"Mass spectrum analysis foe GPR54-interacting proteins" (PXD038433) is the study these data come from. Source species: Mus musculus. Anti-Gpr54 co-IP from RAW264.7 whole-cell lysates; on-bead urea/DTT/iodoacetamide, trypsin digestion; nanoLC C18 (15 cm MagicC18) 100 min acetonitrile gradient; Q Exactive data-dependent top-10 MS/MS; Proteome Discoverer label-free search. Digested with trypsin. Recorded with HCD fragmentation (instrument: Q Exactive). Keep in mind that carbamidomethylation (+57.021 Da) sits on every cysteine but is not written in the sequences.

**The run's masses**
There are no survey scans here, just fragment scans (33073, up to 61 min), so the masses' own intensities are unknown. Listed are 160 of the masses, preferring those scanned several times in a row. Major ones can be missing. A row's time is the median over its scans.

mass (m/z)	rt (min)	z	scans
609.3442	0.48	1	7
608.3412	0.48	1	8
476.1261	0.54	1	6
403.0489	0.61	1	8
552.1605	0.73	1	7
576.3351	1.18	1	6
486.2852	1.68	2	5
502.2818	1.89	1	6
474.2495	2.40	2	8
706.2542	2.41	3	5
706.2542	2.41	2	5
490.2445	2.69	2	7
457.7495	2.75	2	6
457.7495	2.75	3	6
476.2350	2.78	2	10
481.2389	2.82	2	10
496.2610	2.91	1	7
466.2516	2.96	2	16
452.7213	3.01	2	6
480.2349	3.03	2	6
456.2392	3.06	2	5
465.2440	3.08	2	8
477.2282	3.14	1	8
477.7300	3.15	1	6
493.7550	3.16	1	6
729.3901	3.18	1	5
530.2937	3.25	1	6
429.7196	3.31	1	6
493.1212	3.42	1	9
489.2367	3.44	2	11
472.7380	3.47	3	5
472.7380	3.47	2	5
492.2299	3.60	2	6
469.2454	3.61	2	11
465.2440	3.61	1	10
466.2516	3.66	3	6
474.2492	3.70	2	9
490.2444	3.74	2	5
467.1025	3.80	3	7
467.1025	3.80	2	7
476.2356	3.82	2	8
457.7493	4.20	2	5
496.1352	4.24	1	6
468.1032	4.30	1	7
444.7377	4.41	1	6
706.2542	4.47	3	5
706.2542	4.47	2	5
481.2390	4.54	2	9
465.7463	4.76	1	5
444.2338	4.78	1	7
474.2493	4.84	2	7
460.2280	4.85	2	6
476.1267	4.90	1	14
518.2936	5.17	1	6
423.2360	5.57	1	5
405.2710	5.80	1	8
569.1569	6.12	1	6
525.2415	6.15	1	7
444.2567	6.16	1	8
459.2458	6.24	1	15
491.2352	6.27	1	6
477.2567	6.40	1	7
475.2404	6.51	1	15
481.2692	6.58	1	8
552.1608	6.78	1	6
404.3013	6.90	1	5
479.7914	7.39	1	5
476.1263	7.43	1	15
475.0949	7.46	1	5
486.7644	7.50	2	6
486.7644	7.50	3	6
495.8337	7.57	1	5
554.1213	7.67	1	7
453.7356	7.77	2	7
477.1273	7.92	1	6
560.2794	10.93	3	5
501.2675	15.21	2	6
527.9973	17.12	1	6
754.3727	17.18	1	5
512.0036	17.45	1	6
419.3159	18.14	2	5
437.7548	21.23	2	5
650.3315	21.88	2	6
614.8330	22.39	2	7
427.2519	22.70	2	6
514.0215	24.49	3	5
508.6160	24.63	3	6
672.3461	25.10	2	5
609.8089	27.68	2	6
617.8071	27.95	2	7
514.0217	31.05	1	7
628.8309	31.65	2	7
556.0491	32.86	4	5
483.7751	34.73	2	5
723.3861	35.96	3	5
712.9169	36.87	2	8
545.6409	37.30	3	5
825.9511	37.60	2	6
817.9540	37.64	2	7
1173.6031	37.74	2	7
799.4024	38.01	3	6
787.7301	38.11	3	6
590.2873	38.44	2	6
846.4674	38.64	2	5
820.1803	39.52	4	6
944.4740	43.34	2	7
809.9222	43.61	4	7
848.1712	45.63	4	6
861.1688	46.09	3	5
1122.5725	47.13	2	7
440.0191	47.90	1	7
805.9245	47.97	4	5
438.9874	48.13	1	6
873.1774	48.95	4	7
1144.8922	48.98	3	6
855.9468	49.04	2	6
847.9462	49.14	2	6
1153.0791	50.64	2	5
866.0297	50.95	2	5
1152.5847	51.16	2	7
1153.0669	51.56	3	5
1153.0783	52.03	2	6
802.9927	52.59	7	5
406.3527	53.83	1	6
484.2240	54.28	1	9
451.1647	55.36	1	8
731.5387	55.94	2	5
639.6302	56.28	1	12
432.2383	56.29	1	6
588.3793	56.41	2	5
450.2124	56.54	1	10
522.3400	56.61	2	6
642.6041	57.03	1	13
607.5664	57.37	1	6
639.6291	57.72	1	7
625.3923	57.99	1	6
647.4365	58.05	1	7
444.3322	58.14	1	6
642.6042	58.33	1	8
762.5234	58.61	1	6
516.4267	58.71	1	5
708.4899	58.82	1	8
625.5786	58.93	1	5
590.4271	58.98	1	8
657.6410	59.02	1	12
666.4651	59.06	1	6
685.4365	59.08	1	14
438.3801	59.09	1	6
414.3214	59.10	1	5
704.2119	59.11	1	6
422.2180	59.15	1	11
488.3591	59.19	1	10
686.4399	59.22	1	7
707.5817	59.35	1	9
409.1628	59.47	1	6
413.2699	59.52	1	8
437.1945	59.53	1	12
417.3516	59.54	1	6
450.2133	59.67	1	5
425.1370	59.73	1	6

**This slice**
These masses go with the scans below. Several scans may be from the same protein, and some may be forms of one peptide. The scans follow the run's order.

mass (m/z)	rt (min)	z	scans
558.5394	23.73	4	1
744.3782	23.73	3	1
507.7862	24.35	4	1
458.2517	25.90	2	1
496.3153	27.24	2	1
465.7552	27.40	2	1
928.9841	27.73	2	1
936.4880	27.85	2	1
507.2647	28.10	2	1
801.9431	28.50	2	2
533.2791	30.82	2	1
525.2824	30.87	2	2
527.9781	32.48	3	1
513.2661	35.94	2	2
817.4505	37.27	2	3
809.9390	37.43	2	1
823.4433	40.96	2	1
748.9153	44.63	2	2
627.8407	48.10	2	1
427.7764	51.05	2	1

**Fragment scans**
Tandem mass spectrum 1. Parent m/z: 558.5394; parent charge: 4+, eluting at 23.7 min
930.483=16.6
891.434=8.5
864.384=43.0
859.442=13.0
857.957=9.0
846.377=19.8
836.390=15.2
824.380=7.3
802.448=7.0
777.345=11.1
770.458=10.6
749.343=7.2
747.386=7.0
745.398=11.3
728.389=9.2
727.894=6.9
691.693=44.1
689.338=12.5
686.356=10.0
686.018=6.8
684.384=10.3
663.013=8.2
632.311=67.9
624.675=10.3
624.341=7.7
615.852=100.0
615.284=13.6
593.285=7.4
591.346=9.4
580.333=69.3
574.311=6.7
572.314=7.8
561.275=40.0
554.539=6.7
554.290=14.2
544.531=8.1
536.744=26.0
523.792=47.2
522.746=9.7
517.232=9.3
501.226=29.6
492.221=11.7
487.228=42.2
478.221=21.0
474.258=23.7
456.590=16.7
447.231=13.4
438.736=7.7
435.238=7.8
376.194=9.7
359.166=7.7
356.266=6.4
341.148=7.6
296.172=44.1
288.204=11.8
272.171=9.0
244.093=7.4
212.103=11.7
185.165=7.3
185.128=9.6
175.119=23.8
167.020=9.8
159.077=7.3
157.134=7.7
Labelled peaks: y1 +R = 175.119; y2 +P = 272.171; y3 +Y = 435.238; y4²⁺ +R = 296.172; y7²⁺ +GID = 438.736; y8²⁺ +A = 474.258; y9²⁺ +V = 523.792; y10²⁺ +L = 580.333; y11²⁺ +A = 615.852; y12²⁺ +H = 684.384; y12³⁺ = 456.590; y13²⁺ +S = 727.894; y15²⁺ +PY = 857.957; y15³⁺ = 572.314; y16³⁺ +R = 624.341; y18³⁺ +SD = 691.693; b2 +GT = 159.077; b5 +SDR = 517.232; b7 +PY = 777.345; b8 +S = 864.384; b9²⁺ +H = 501.226; b10²⁺ +A = 536.744; b11²⁺ +L = 593.285; y4-NH3 = 574.311; y5-NH3 = 689.338; y7-NH3 = 859.442; y8-NH3 = 930.483; b8-H2O = 846.377; b9-H2O²⁺ = 492.221; a8 = 836.390; precursor-NH3⁴⁺ = 554.290; int. AL-CO = 157.134; int. AL = 185.128; int. SDR = 359.166; precursor-NH3⁴⁺+i = 554.539; y16³⁺+i = 624.675; y13²⁺+i = 728.389
Interpretation: GTSDRPYSHALVAGIDRYPR, 0.99

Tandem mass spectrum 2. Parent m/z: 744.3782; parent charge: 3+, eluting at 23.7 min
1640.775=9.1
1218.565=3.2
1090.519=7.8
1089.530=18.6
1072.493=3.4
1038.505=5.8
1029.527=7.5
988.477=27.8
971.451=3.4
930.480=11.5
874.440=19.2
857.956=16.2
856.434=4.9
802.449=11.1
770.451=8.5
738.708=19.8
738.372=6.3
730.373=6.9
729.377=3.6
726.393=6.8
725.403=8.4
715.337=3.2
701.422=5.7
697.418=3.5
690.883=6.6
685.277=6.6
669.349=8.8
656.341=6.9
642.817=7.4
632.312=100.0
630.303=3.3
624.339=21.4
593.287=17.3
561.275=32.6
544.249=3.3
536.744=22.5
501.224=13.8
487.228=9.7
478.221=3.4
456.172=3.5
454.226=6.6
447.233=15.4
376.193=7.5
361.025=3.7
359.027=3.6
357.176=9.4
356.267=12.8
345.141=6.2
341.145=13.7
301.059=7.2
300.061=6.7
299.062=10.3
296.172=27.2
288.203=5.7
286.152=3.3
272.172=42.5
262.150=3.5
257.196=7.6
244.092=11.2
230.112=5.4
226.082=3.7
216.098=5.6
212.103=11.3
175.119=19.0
The same neutral mass as scan 1, at another charge and at about the same time. Shared peaks include that scan's b9²⁺, b10²⁺, b11²⁺, y1, y2, y4²⁺ and y15²⁺.
Labelled peaks: y1 +R = 175.119; y2 +P = 272.172; y4²⁺ +RY = 296.172; y15²⁺ = 857.956; b9²⁺ = 501.224; b10²⁺ +A = 536.744; b11²⁺ +L = 593.287; b12²⁺ +V = 642.817; y8-NH3 = 930.480; precursor-H2O³⁺ = 738.372; precursor-NH3³⁺ = 738.708; int. AGID = 357.176
Interpretation: GTSDRPYSHALVAGIDRYPR, 0.90

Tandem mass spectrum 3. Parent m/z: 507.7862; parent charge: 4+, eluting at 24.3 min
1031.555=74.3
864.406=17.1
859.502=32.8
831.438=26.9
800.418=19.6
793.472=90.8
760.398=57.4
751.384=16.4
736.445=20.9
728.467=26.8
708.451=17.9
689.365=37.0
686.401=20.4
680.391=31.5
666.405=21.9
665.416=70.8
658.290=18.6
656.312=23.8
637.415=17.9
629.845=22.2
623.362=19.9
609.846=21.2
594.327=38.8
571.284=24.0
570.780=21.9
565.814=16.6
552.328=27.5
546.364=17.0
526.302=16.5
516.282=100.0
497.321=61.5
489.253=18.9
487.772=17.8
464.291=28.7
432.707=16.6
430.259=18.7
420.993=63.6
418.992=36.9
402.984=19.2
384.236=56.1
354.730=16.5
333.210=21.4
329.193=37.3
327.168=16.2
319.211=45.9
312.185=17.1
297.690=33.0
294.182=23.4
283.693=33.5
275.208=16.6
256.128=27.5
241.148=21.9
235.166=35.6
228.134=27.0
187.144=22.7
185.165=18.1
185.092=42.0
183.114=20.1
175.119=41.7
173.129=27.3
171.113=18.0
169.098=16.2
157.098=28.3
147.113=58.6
Labelled peaks: no assignments
Interpretation: none found

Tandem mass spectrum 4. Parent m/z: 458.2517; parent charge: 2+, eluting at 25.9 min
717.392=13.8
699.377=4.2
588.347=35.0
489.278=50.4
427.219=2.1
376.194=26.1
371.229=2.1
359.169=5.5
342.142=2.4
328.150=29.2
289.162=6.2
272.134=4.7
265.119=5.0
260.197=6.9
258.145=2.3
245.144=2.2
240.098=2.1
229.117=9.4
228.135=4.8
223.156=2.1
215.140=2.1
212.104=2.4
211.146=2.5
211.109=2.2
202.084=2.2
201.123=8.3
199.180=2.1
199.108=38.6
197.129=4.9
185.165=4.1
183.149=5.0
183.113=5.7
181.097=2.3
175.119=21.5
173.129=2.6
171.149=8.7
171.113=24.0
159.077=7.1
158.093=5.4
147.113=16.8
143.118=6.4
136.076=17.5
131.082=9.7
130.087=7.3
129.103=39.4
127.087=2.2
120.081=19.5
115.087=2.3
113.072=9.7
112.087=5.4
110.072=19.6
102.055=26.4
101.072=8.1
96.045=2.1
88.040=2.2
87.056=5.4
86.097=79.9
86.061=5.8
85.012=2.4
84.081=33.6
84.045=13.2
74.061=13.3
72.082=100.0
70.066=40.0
Labelled peaks: y1 +R = 175.119; y2 +N = 289.162; y3 +S = 376.194; y4 +I = 489.278; y4²⁺ = 245.144; y5 +V = 588.347; y6 +E = 717.392; b2 +[Formyl]-AV = 199.108; b3 +E = 328.150; b4 +V = 427.219; y1-NH3 = 158.093; y2-NH3 = 272.134; y3-NH3 = 359.169; y6-H2O = 699.377; b2-H2O = 181.097; a2 = 171.113; int. IS-CO = 173.129; int. IS-H2O = 183.113; int. IS = 201.123; int. SN = 202.084; int. VE-H2O = 211.109; int. VE = 229.117; immonium V = 72.082; immonium E-H2O = 84.045; immonium L/I = 86.097; immonium N = 87.056; immonium E = 102.055; immonium R-NH3 = 112.087
Interpretation: [Formyl]-AVEVISNR, 0.85

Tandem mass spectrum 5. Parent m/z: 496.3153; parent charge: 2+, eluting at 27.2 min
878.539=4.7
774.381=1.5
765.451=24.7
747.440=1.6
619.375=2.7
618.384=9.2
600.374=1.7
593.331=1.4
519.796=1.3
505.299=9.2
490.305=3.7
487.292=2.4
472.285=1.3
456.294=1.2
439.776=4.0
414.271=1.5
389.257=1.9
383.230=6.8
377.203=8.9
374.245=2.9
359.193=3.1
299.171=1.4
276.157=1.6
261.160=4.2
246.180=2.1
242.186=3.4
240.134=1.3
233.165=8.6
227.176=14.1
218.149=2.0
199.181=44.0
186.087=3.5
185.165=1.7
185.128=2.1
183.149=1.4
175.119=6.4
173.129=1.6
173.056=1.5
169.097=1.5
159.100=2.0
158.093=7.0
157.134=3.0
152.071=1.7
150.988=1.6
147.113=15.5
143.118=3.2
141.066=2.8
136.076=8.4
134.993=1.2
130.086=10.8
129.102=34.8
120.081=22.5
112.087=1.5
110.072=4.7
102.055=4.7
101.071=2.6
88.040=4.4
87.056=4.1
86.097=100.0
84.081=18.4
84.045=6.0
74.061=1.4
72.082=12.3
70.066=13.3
Labelled peaks: y1 +K = 147.113; y2 +E = 276.157; y3 +T = 377.203; y4 +K = 505.299; y5 +L = 618.384; y6 +F = 765.451; y6²⁺ = 383.230; y7 +L = 878.539; y7²⁺ = 439.776; b2 +LL = 227.176; b3 +F = 374.245; y1-H2O = 129.102; y1-NH3 = 130.086; y3-H2O = 359.193; y4-H2O = 487.292; y5-H2O = 600.374; y6-H2O = 747.440; a2 = 199.181; int. LF-CO = 233.165; int. LK = 242.186; int. LF = 261.160; int. FLK = 389.257; int. FLKT = 490.305; immonium T = 74.061; immonium E-H2O = 84.045; immonium K-NH3 = 84.081; immonium L/I = 86.097; immonium E = 102.055; immonium F = 120.081
Interpretation: LLFLKTEK, 0.99

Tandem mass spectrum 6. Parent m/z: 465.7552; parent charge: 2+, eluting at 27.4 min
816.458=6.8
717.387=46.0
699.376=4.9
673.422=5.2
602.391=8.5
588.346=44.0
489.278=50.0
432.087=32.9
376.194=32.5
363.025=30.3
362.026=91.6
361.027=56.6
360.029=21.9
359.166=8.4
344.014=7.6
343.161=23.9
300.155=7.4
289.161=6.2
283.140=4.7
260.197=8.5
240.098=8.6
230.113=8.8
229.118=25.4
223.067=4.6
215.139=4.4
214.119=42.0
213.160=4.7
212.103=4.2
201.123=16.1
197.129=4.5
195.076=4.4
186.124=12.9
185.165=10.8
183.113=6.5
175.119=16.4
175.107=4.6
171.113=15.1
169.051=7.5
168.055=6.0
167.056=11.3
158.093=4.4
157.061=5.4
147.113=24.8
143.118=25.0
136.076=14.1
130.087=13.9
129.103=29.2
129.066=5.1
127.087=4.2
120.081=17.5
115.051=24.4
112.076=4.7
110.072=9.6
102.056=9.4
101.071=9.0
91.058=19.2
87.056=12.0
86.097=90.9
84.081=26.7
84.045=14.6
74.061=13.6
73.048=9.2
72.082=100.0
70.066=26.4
Relative to scan 4, this peptide measures about 15.01 Da heavier. Recurring here: scan 4's y1, y2, y3, y4, y5 and y6. Moved by the same mass: that scan's b2 to 214.119, b3 to 343.161.
Labelled peaks: y1 +R = 175.119; y2 +N = 289.161; y3 +S = 376.194; y4 +I = 489.278; y5 +V = 588.346; y6 +E = 717.387; y7 +V = 816.458; b1 +[Carbamyl]-A = 115.051; b2 +V = 214.119; b3 +E = 343.161; y1-NH3 = 158.093; y3-NH3 = 359.166; y6-H2O = 699.376; a1 = 87.056; a2 = 186.124; int. IS-H2O = 183.113; int. VI-CO = 185.165; int. IS = 201.123; int. VI = 213.160; int. VE = 229.118; immonium V = 72.082; immonium E-H2O = 84.045; immonium L/I = 86.097; immonium E = 102.056
Interpretation: [Carbamyl]-AVEVISNR, 0.90

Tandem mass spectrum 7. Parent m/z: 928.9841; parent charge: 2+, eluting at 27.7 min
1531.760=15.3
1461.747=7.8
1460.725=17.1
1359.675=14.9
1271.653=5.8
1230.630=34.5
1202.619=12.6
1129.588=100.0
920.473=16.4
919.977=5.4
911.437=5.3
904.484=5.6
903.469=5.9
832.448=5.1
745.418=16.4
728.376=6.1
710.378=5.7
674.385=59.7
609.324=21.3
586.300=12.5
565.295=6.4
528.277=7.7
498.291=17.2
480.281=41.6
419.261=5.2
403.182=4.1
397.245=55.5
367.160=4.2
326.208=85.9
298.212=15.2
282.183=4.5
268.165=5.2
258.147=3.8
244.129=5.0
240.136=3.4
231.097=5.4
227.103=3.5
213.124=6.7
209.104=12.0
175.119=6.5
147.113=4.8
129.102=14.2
Labelled peaks: y1 +K = 147.113; y4 +SGK = 419.261; y7 +PGT = 674.385; y8 +A = 745.418; y9 +S = 832.448; y12 +PEA = 1129.588; y12²⁺ = 565.295; y13 +T = 1230.630; y14 +E = 1359.675; y15 +T = 1460.725; y16 +A = 1531.760; b2 +[Formyl]-AL = 213.124; b3 +L = 326.208; b4 +A = 397.245; b5 +T = 498.291; b7 +ET = 728.376; y1-H2O = 129.102; b5-H2O = 480.281; b6-H2O = 609.324; b7-H2O = 710.378; a3 = 298.212; precursor-H2O²⁺ = 919.977; precursor-NH3²⁺ = 920.473; int. PE = 227.103; int. TE = 231.097; int. ATET = 403.182; int. PGTSGK = 528.277
Interpretation: [Formyl]-ALLATETPEASAPGTSGKK, 0.90

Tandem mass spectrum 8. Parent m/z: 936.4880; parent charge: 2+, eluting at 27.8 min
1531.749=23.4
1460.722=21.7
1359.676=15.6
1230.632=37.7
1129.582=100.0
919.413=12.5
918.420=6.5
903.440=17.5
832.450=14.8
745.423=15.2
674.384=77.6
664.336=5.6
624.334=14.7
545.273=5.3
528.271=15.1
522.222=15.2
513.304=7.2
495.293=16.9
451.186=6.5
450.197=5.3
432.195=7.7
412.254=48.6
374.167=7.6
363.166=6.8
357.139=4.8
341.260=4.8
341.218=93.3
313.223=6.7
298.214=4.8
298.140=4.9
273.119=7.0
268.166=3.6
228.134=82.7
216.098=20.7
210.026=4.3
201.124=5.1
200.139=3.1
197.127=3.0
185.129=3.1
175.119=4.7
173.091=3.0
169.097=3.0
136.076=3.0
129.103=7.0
Compared with scan 7, the neutral mass is about 15.01 Da heavier. Recurring here: that scan's y7, y8, y9, y12, y13, y14, y15 and y16. Shifted by that mass: that scan's b2 to 228.134, b3 to 341.218, b4 to 412.254, b5 to 513.304.
Labelled peaks: y7 = 674.384; y8 +A = 745.423; y9 +S = 832.450; y12 +PEA = 1129.582; y13 +T = 1230.632; y14 +E = 1359.676; y15 +T = 1460.722; y16 +A = 1531.749; b2 +[Carbamyl]-AL = 228.134; b3 +L = 341.218; b4 +A = 412.254; b5 +T = 513.304; y1-H2O = 129.103; b5-H2O = 495.293; b6-H2O = 624.334; a2 = 200.139; a3 = 313.223; int. AP = 169.097; int. AT = 173.091; int. LA = 185.129; int. PEA = 298.140; int. LLA = 298.214
Interpretation: [Carbamyl]-ALLATETPEASAPGTSGKK, 0.85

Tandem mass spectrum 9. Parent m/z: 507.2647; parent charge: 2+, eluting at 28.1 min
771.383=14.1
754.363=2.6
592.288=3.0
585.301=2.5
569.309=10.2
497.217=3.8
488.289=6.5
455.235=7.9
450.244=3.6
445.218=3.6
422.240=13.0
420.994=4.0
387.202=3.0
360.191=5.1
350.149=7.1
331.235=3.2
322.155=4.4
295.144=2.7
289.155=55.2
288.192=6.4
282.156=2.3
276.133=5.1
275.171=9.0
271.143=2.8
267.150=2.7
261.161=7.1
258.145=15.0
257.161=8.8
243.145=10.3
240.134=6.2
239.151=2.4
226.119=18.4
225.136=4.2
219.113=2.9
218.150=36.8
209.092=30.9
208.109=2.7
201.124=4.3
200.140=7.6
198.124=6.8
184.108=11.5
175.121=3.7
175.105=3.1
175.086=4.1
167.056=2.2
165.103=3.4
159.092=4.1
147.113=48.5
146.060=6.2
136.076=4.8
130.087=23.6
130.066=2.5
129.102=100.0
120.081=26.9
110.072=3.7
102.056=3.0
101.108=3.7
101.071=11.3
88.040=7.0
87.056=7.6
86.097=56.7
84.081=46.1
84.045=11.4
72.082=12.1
Labelled peaks: y1 +K = 147.113; y2 +Q = 275.171; y3 +F = 422.240; y4 +F = 569.309; y5 +W[Oxidation] = 771.383; y6²⁺ +K = 450.244; b2 +NK = 243.145; b3 +W[Oxidation] = 445.218; b4 +F = 592.288; y1-H2O = 129.102; y1-NH3 = 130.087; y2-H2O = 257.161; y2-NH3 = 258.145; y5-NH3 = 754.363; b2-H2O = 225.136; b2-NH3 = 226.119; a1 = 87.056; int. W[Oxidation]FF = 497.217; immonium Q-NH3 = 84.045; immonium K-NH3 = 84.081; immonium Q = 101.071; immonium K = 101.108; immonium F = 120.081; immonium W = 159.092
Interpretation: NKW[Oxidation]FFQK, 0.90

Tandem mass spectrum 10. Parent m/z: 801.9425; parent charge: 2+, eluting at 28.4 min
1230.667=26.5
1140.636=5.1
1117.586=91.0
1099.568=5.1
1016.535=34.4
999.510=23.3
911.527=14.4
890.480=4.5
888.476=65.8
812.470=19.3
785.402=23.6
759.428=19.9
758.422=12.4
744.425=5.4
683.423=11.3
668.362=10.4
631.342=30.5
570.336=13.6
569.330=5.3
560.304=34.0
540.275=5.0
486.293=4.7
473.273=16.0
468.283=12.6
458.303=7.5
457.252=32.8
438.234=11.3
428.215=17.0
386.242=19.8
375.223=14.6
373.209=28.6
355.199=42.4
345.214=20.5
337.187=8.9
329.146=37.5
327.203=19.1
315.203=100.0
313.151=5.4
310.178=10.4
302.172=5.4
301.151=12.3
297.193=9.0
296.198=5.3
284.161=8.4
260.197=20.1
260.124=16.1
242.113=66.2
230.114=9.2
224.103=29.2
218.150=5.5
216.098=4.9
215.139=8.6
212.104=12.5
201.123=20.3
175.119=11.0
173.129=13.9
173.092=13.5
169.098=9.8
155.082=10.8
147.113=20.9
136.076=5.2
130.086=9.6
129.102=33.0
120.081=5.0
Labelled peaks: y1 +K = 147.113; y2 +A = 218.150; y3 +P = 315.203; y4 +A = 386.242; y5 +S = 473.273; y6 +S = 560.304; y7 +A = 631.342; y8 +L = 744.425; y10 +SG = 888.476; y11 +Q = 1016.535; y12 +T = 1117.586; y13 +L = 1230.667; b2 +AT = 173.092; b3 +S = 260.124; b4 +L = 373.209; b5 +L = 486.293; y1-H2O = 129.102; y1-NH3 = 130.086; y2-NH3 = 201.123; y3-H2O = 297.193; y11-NH3 = 999.510; y12-H2O = 1099.568; b2-H2O = 155.082; b3-H2O = 242.113; b4-H2O = 355.199; b5-H2O = 468.283; b6-H2O = 569.330; b8-NH3 = 785.402; a4 = 345.214; int. AP = 169.098; int. TQ-H2O = 212.104; int. LT = 215.139; int. QS = 216.098; int. TQ = 230.114; int. TSL-H2O = 284.161; int. TSL = 302.172
Interpretation: ATSLLTQSGLASSAPAK, 0.99

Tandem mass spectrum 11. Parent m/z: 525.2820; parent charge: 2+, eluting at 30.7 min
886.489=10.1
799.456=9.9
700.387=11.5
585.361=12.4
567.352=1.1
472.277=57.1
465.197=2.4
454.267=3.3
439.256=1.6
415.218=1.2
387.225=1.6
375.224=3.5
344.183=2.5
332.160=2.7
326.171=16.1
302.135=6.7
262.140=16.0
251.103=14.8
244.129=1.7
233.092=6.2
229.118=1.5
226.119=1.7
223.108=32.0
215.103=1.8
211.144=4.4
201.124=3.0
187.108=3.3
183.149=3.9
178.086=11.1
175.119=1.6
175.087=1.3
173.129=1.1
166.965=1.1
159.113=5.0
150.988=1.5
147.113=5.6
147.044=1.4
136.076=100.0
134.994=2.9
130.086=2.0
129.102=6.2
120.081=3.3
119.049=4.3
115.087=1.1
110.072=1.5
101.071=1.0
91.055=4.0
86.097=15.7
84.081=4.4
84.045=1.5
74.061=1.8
Labelled peaks: y1 +K = 147.113; y2 +D = 262.140; y3 +L = 375.224; y4 +P = 472.277; y5 +I = 585.361; y6 +D = 700.387; y7 +V = 799.456; y8 +S = 886.489; b2 +YS = 251.103; b4 +VD = 465.197; y1-H2O = 129.102; y1-NH3 = 130.086; y2-H2O = 244.129; y4-H2O = 454.267; y5-H2O = 567.352; b2-H2O = 233.092; b3-H2O = 332.160; a2 = 223.108; int. SV-CO = 159.113; int. IP-CO = 183.149; int. SV = 187.108; int. DI-CO = 201.124; int. IP = 211.144; int. VD = 215.103; int. DI = 229.118; int. SVD = 302.135; int. DIP = 326.171; int. SVDI = 415.218; int. DIPL = 439.256; immonium K-NH3 = 84.081; immonium L/I = 86.097; immonium Y = 136.076
Interpretation: YSVDIPLDK, 0.99

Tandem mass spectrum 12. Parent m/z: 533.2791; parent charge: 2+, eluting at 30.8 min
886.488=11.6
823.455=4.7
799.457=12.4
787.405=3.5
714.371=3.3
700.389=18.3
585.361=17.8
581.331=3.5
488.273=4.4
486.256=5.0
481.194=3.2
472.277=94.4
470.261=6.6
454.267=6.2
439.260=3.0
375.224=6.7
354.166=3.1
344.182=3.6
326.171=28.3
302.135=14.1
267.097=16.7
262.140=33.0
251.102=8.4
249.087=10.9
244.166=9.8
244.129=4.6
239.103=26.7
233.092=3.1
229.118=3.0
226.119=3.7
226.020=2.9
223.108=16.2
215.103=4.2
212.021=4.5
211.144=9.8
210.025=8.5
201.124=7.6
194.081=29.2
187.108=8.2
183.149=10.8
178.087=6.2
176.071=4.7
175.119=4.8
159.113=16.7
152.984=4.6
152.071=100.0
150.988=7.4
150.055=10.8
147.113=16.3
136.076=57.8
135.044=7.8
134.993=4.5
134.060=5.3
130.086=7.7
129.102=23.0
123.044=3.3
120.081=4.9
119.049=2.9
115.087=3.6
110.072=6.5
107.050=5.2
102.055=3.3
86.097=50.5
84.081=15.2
Labelled peaks: no assignments
Interpretation: no confident match

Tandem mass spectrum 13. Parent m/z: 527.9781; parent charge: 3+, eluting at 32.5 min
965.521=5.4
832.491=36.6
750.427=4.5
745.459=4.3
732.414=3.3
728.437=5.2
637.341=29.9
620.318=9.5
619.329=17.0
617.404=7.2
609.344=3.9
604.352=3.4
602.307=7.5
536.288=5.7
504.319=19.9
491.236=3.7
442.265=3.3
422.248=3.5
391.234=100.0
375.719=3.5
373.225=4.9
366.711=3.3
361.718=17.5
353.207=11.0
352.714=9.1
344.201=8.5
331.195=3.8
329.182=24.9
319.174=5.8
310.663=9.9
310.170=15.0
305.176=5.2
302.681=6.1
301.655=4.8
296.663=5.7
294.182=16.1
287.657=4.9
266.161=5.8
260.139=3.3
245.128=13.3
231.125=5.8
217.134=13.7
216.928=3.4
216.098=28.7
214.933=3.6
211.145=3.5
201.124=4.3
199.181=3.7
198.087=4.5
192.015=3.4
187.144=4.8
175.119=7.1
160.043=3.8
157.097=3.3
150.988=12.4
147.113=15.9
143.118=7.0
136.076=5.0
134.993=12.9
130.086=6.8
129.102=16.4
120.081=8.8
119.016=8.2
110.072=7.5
Labelled peaks: y1 +K = 147.113; y2 +F = 294.182; y3 +P = 391.234; y4 +I = 504.319; y5 +I = 617.404; y6 +Q = 745.459; y7 +S = 832.491; b2 +KH = 266.161; b4 +GV = 422.248; b5 +N = 536.288; b6 +T = 637.341; b6²⁺ = 319.174; b7 +I = 750.427; b7²⁺ = 375.719; b9 +SQ = 965.521; y1-H2O = 129.102; y1-NH3 = 130.086; y3-H2O = 373.225; y6-NH3 = 728.437; b3-H2O = 305.176; b5-NH3²⁺ = 260.139; b6-H2O = 619.329; b6-NH3 = 620.318; b6-H2O²⁺ = 310.170; b6-NH3²⁺ = 310.663; b7-H2O = 732.414; b7-H2O²⁺ = 366.711; a6 = 609.344; int. GV = 157.097; int. NT-H2O = 198.087; int. IS = 201.124; int. IP = 211.145; int. NT = 216.098; int. PF-CO = 217.134; int. PF = 245.128; int. NTI = 329.182; int. ISQI = 442.265; immonium H = 110.072; immonium F = 120.081
Interpretation: KHGVNTISQIIPFK, 0.99

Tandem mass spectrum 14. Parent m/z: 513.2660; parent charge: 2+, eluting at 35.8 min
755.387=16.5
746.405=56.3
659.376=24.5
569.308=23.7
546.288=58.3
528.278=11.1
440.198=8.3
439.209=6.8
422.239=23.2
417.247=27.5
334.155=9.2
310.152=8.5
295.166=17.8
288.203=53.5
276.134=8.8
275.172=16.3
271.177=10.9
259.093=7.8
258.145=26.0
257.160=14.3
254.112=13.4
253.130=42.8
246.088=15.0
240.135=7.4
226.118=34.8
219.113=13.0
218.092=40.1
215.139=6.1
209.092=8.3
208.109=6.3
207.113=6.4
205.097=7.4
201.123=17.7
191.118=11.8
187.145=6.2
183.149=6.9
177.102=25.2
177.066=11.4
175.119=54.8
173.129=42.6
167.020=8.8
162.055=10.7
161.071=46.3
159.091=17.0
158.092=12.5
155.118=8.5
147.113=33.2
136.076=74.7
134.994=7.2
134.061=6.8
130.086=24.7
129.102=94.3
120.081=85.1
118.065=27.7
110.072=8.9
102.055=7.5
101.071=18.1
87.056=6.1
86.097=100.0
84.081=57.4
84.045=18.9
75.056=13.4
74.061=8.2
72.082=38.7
Against scan 9, this peptide measures about 12.00 Da heavier. Shared peaks include scan 9's y1, y2, y3 and y4.
Labelled peaks: y1 +K = 147.113; y2 +Q = 275.172; y3 +F = 422.239; y4 +F = 569.308; y5 +W = 755.387; y1-H2O = 129.102; y1-NH3 = 130.086; y2-H2O = 257.160; y2-NH3 = 258.145; b2-H2O = 253.130; b2-NH3 = 254.112; b3-H2O = 439.209; immonium Q-NH3 = 84.045; immonium K-NH3 = 84.081; immonium N = 87.056; immonium Q = 101.071; immonium F = 120.081; immonium W = 159.091
Interpretation: [Formyl]-NKWFFQK, 0.85; or NK[Formyl]WFFQK, 0.05
The doubt is over which residue is modified.

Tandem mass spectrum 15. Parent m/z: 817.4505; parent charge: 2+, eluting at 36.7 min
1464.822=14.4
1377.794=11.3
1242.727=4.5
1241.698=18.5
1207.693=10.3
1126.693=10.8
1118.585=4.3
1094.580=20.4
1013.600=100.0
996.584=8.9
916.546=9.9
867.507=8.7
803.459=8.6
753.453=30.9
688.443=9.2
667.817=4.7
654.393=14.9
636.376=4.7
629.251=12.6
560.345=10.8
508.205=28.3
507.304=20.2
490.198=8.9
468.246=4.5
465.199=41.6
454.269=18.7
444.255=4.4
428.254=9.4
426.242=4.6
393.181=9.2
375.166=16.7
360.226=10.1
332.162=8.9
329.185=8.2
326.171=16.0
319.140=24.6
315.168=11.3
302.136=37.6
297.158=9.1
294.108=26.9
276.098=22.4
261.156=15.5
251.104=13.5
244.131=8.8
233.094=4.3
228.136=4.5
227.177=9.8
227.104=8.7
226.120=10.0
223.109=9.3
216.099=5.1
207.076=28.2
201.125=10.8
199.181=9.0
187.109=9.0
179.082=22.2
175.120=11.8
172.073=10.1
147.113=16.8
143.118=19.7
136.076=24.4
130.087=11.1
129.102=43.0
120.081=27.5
Labelled peaks: y1 +K = 147.113; y2 +N = 261.156; y3 +V = 360.226; y5 +TV = 560.345; y6 +K = 688.443; y7 +D = 803.459; y8 +L = 916.546; y9 +P = 1013.600; y9²⁺ = 507.304; y10 +I = 1126.693; y11 +D = 1241.698; b1 +[Carbamyl]-Y = 207.076; b2 +S = 294.108; b3 +V = 393.181; b4 +D = 508.205; y1-H2O = 129.102; y1-NH3 = 130.087; y2-NH3 = 244.131; y9-NH3 = 996.584; b2-H2O = 276.098; b3-H2O = 375.166; b4-H2O = 490.198; a1 = 179.082; int. SV = 187.109; int. TV = 201.125; int. SVD = 302.136; int. DIP = 326.171; int. PLDK = 454.269; immonium Y = 136.076
Interpretation: [Carbamyl]-YSVDIPLDKTVVNK, 0.85

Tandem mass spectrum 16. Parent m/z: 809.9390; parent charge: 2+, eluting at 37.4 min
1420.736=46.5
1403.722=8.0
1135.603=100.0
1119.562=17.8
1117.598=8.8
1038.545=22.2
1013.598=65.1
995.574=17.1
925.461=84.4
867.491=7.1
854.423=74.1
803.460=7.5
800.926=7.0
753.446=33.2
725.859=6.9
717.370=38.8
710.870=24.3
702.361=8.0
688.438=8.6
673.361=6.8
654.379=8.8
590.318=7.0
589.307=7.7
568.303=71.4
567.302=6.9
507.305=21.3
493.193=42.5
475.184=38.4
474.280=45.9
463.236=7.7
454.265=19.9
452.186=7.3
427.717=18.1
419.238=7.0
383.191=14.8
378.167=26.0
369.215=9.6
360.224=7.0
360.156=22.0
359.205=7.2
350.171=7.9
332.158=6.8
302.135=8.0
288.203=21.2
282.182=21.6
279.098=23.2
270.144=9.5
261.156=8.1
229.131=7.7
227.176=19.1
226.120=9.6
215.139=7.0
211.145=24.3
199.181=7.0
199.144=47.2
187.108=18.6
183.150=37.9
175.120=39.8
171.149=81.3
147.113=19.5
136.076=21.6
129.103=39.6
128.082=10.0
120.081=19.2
Against scan 15, the neutral mass is about 15.02 Da lighter. Shared peaks include scan 15's y1, y2, y3, y6, y7, y9 and y9²⁺. Moved by the same mass: scan 15's b3 to 378.167, b4 to 493.193.
Labelled peaks: y1 +K = 147.113; y2 +N = 261.156; y3 +V = 360.224; y6 +KTV = 688.438; y7 +D = 803.460; y9 +PL = 1013.598; y9²⁺ = 507.305; b2 +[Formyl]-YS = 279.098; b3 +V = 378.167; b4 +D = 493.193; y1-H2O = 129.103; b3-H2O = 360.156; b4-H2O = 475.184; a3 = 350.171; precursor-H2O²⁺ = 800.926; int. SVD = 302.135; int. PLDK = 454.265; int. PLDKTV = 654.379; immonium Y = 136.076
Interpretation: [Formyl]-YSVDIPLDKTVVNK, 0.75; or YS[Formyl]VDIPLDKTVVNK, 0.10
The doubt is over which residue is modified.

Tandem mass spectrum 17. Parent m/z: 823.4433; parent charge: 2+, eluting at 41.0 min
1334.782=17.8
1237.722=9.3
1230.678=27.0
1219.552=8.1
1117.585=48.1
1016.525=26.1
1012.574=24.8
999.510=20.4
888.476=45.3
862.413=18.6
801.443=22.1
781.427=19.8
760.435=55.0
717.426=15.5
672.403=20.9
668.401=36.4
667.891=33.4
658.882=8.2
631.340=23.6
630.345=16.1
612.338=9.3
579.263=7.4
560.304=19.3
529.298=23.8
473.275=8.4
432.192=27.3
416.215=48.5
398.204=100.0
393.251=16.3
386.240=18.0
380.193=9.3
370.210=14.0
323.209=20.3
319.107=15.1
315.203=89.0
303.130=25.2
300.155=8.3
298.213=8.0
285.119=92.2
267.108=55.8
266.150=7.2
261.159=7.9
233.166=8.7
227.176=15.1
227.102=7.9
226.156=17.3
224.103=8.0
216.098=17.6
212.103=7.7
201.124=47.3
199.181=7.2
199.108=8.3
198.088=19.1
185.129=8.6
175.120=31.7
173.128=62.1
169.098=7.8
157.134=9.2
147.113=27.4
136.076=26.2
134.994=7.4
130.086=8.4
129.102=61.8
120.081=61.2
Against scan 10, this peptide measures about 43.00 Da heavier. The peaks in common include scan 10's y3, y4, y5, y6, y7, y10, y12 and y13. Shifted by that mass: that scan's b2 to 216.098, b3 to 303.130, b4 to 416.215, b5 to 529.298.
Labelled peaks: y1 +K = 147.113; y3 +PA = 315.203; y4 +A = 386.240; y5 +S = 473.275; y6 +S = 560.304; y7 +A = 631.340; y9 +GL = 801.443; y10 +S = 888.476; y12 +TQ = 1117.585; y13 +L = 1230.678; b2 +[Carbamyl]-AT = 216.098; b3 +S = 303.130; b4 +L = 416.215; b5 +L = 529.298; b6 +T = 630.345; y1-H2O = 129.102; y1-NH3 = 130.086; y2-NH3 = 201.124; y11-NH3 = 999.510; b2-H2O = 198.088; b3-H2O = 285.119; b4-H2O = 398.204; b6-H2O = 612.338; int. LA-CO = 157.134; int. AP = 169.098; int. LA = 185.129; int. LL-CO = 199.181; int. LL = 227.176
Interpretation: [Carbamyl]-ATSLLTQSGLASSAPAK, 0.90

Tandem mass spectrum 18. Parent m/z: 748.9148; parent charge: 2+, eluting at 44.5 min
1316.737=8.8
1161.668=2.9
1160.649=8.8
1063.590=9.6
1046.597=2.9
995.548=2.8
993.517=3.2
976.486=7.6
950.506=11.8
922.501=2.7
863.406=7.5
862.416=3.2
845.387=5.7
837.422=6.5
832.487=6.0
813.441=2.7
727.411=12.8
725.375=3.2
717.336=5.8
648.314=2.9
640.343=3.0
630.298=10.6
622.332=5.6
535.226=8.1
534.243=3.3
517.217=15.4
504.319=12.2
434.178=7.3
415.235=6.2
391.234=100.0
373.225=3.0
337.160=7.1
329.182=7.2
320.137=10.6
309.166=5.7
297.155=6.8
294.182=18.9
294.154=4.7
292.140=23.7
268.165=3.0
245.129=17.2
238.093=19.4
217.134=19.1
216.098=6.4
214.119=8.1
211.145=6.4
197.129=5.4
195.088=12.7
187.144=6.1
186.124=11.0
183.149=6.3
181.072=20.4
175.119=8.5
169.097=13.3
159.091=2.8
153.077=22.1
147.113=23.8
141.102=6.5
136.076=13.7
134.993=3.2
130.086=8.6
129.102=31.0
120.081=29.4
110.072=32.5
Relative to scan 13, this peptide measures about 85.10 Da lighter. Shared peaks include scan 13's y1, y2, y3, y4 and y7. Moved by the same mass: scan 13's b4 to 337.160 (b3 here).
Labelled peaks: y1 +K = 147.113; y2 +F = 294.182; y3 +P = 391.234; y4 +I = 504.319; y7 +SQI = 832.487; b1 +[Carbamyl]-H = 181.072; b2 +G = 238.093; b3 +V = 337.160; b9 = 993.517; y1-H2O = 129.102; y1-NH3 = 130.086; y3-H2O = 373.225; b4-NH3 = 434.178; b5-H2O = 534.243; b5-NH3 = 535.226; b6-NH3 = 648.314; b8-H2O = 862.416; b8-NH3 = 863.406; b9-NH3 = 976.486; a1 = 153.077; a3 = 309.166; int. IP-CO = 183.149; int. VN-CO = 186.124; int. IP = 211.145; int. VN = 214.119; int. NT = 216.098; int. PF-CO = 217.134; int. PF = 245.129; int. NTI = 329.182; immonium H = 110.072; immonium F = 120.081
Interpretation: [Carbamyl]-HGVNTISQIIPFK, 0.90

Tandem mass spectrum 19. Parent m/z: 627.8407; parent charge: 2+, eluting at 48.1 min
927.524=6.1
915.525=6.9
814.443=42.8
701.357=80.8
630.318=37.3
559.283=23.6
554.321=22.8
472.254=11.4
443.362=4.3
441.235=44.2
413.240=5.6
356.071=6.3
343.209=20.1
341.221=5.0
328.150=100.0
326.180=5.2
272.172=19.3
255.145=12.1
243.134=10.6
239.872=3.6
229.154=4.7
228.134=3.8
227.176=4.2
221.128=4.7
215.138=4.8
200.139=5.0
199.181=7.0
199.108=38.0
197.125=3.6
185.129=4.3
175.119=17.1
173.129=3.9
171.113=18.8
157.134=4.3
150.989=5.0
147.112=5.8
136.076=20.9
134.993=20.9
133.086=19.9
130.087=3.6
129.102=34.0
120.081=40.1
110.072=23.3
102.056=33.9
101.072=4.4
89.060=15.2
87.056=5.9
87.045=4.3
Labelled peaks: y1 +R = 175.119; y2 +P = 272.172; y3 +A = 343.209; y4 +E = 472.254; y5 +S = 559.283; y6 +A = 630.318; y7 +A = 701.357; y8 +L = 814.443; y9 +L = 927.524; b2 +[Formyl]-GL = 199.108; b3 +E = 328.150; b4 +L = 441.235; b5 +L = 554.321; y2-NH3 = 255.145; y3-NH3 = 326.180; a2 = 171.113; a4 = 413.240; int. LA-CO = 157.134; int. LA = 185.129; int. LL-CO = 199.181; int. LE-CO = 215.138; int. LL = 227.176; int. LE = 243.134; immonium E = 102.056
Interpretation: [Formyl]-GLELLAASEAPR, 0.90

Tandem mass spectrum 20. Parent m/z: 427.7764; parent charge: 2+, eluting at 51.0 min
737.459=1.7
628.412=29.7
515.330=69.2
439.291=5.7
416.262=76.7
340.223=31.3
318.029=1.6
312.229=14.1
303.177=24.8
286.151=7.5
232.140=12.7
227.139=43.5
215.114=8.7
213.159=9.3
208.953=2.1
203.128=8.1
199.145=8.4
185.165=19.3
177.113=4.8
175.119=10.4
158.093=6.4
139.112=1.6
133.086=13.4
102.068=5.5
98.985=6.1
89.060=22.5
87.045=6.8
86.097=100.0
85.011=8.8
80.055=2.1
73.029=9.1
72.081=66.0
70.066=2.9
Labelled peaks: y1 +R = 175.119; y2 +G = 232.140; y3 +A = 303.177; y4 +L = 416.262; y5 +V = 515.330; y6 +L = 628.412; b2 +[Formyl]-VV = 227.139; b3 +L = 340.223; b4 +V = 439.291; y1-NH3 = 158.093; y2-NH3 = 215.114; y3-NH3 = 286.151; a2 = 199.145; a3 = 312.229; int. VL-CO = 185.165; int. VL = 213.159; immonium V = 72.081; immonium L/I = 86.097
Interpretation: [Formyl]-VVLVLAGR, 0.90

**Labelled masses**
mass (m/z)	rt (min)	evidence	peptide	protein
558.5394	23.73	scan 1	GTSDRPYSHALVAGIDRYPR	Rpl27
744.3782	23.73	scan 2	GTSDRPYSHALVAGIDRYPR	Rpl27
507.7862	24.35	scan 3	not assigned	-
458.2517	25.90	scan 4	[Formyl]-AVEVISNR	Rsl1d1
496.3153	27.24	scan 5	LLFLKTEK	Rsl1d1
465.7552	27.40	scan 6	[Carbamyl]-AVEVISNR	Rsl1d1
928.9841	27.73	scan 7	[Formyl]-ALLATETPEASAPGTSGKK	Rsl1d1
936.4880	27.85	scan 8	[Carbamyl]-ALLATETPEASAPGTSGKK	Rsl1d1
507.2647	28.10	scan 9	NKW[Oxidation]FFQK	Rpl27
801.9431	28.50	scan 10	ATSLLTQSGLASSAPAK	Rsl1d1
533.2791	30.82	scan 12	not assigned	-
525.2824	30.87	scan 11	YSVDIPLDK	Rpl27
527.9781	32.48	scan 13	KHGVNTISQIIPFK	Rsl1d1
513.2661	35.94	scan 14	[Formyl]-NKWFFQK (site uncertain)	Rpl27
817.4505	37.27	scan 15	[Carbamyl]-YSVDIPLDKTVVNK	Rpl27
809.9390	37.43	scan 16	[Formyl]-YSVDIPLDKTVVNK (site uncertain)	Rpl27
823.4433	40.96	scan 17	[Carbamyl]-ATSLLTQSGLASSAPAK	Rsl1d1
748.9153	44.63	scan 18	[Carbamyl]-HGVNTISQIIPFK	Rsl1d1
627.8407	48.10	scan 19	[Formyl]-GLELLAASEAPR	Rps19bp1
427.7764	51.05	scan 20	[Formyl]-VVLVLAGR	Rpl27

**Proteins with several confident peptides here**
- Scans 1, 2, 9, 11, 14, 15, 16 and 20: 5 peptides of Large ribosomal subunit protein eL27 (Rpl27, P61358). These scans cover residues 10-17, 32-51, 85-98 and 127-133 of its 136 residues.
- Scans 4, 5, 6, 7, 8, 10, 13, 17 and 18: 6 peptides of Ribosomal L1 domain-containing protein 1 (Rsl1d1, Q8BVY0). These scans cover residues 39-46, 119-132, 249-256, 309-325 and 393-411 of its 452 residues.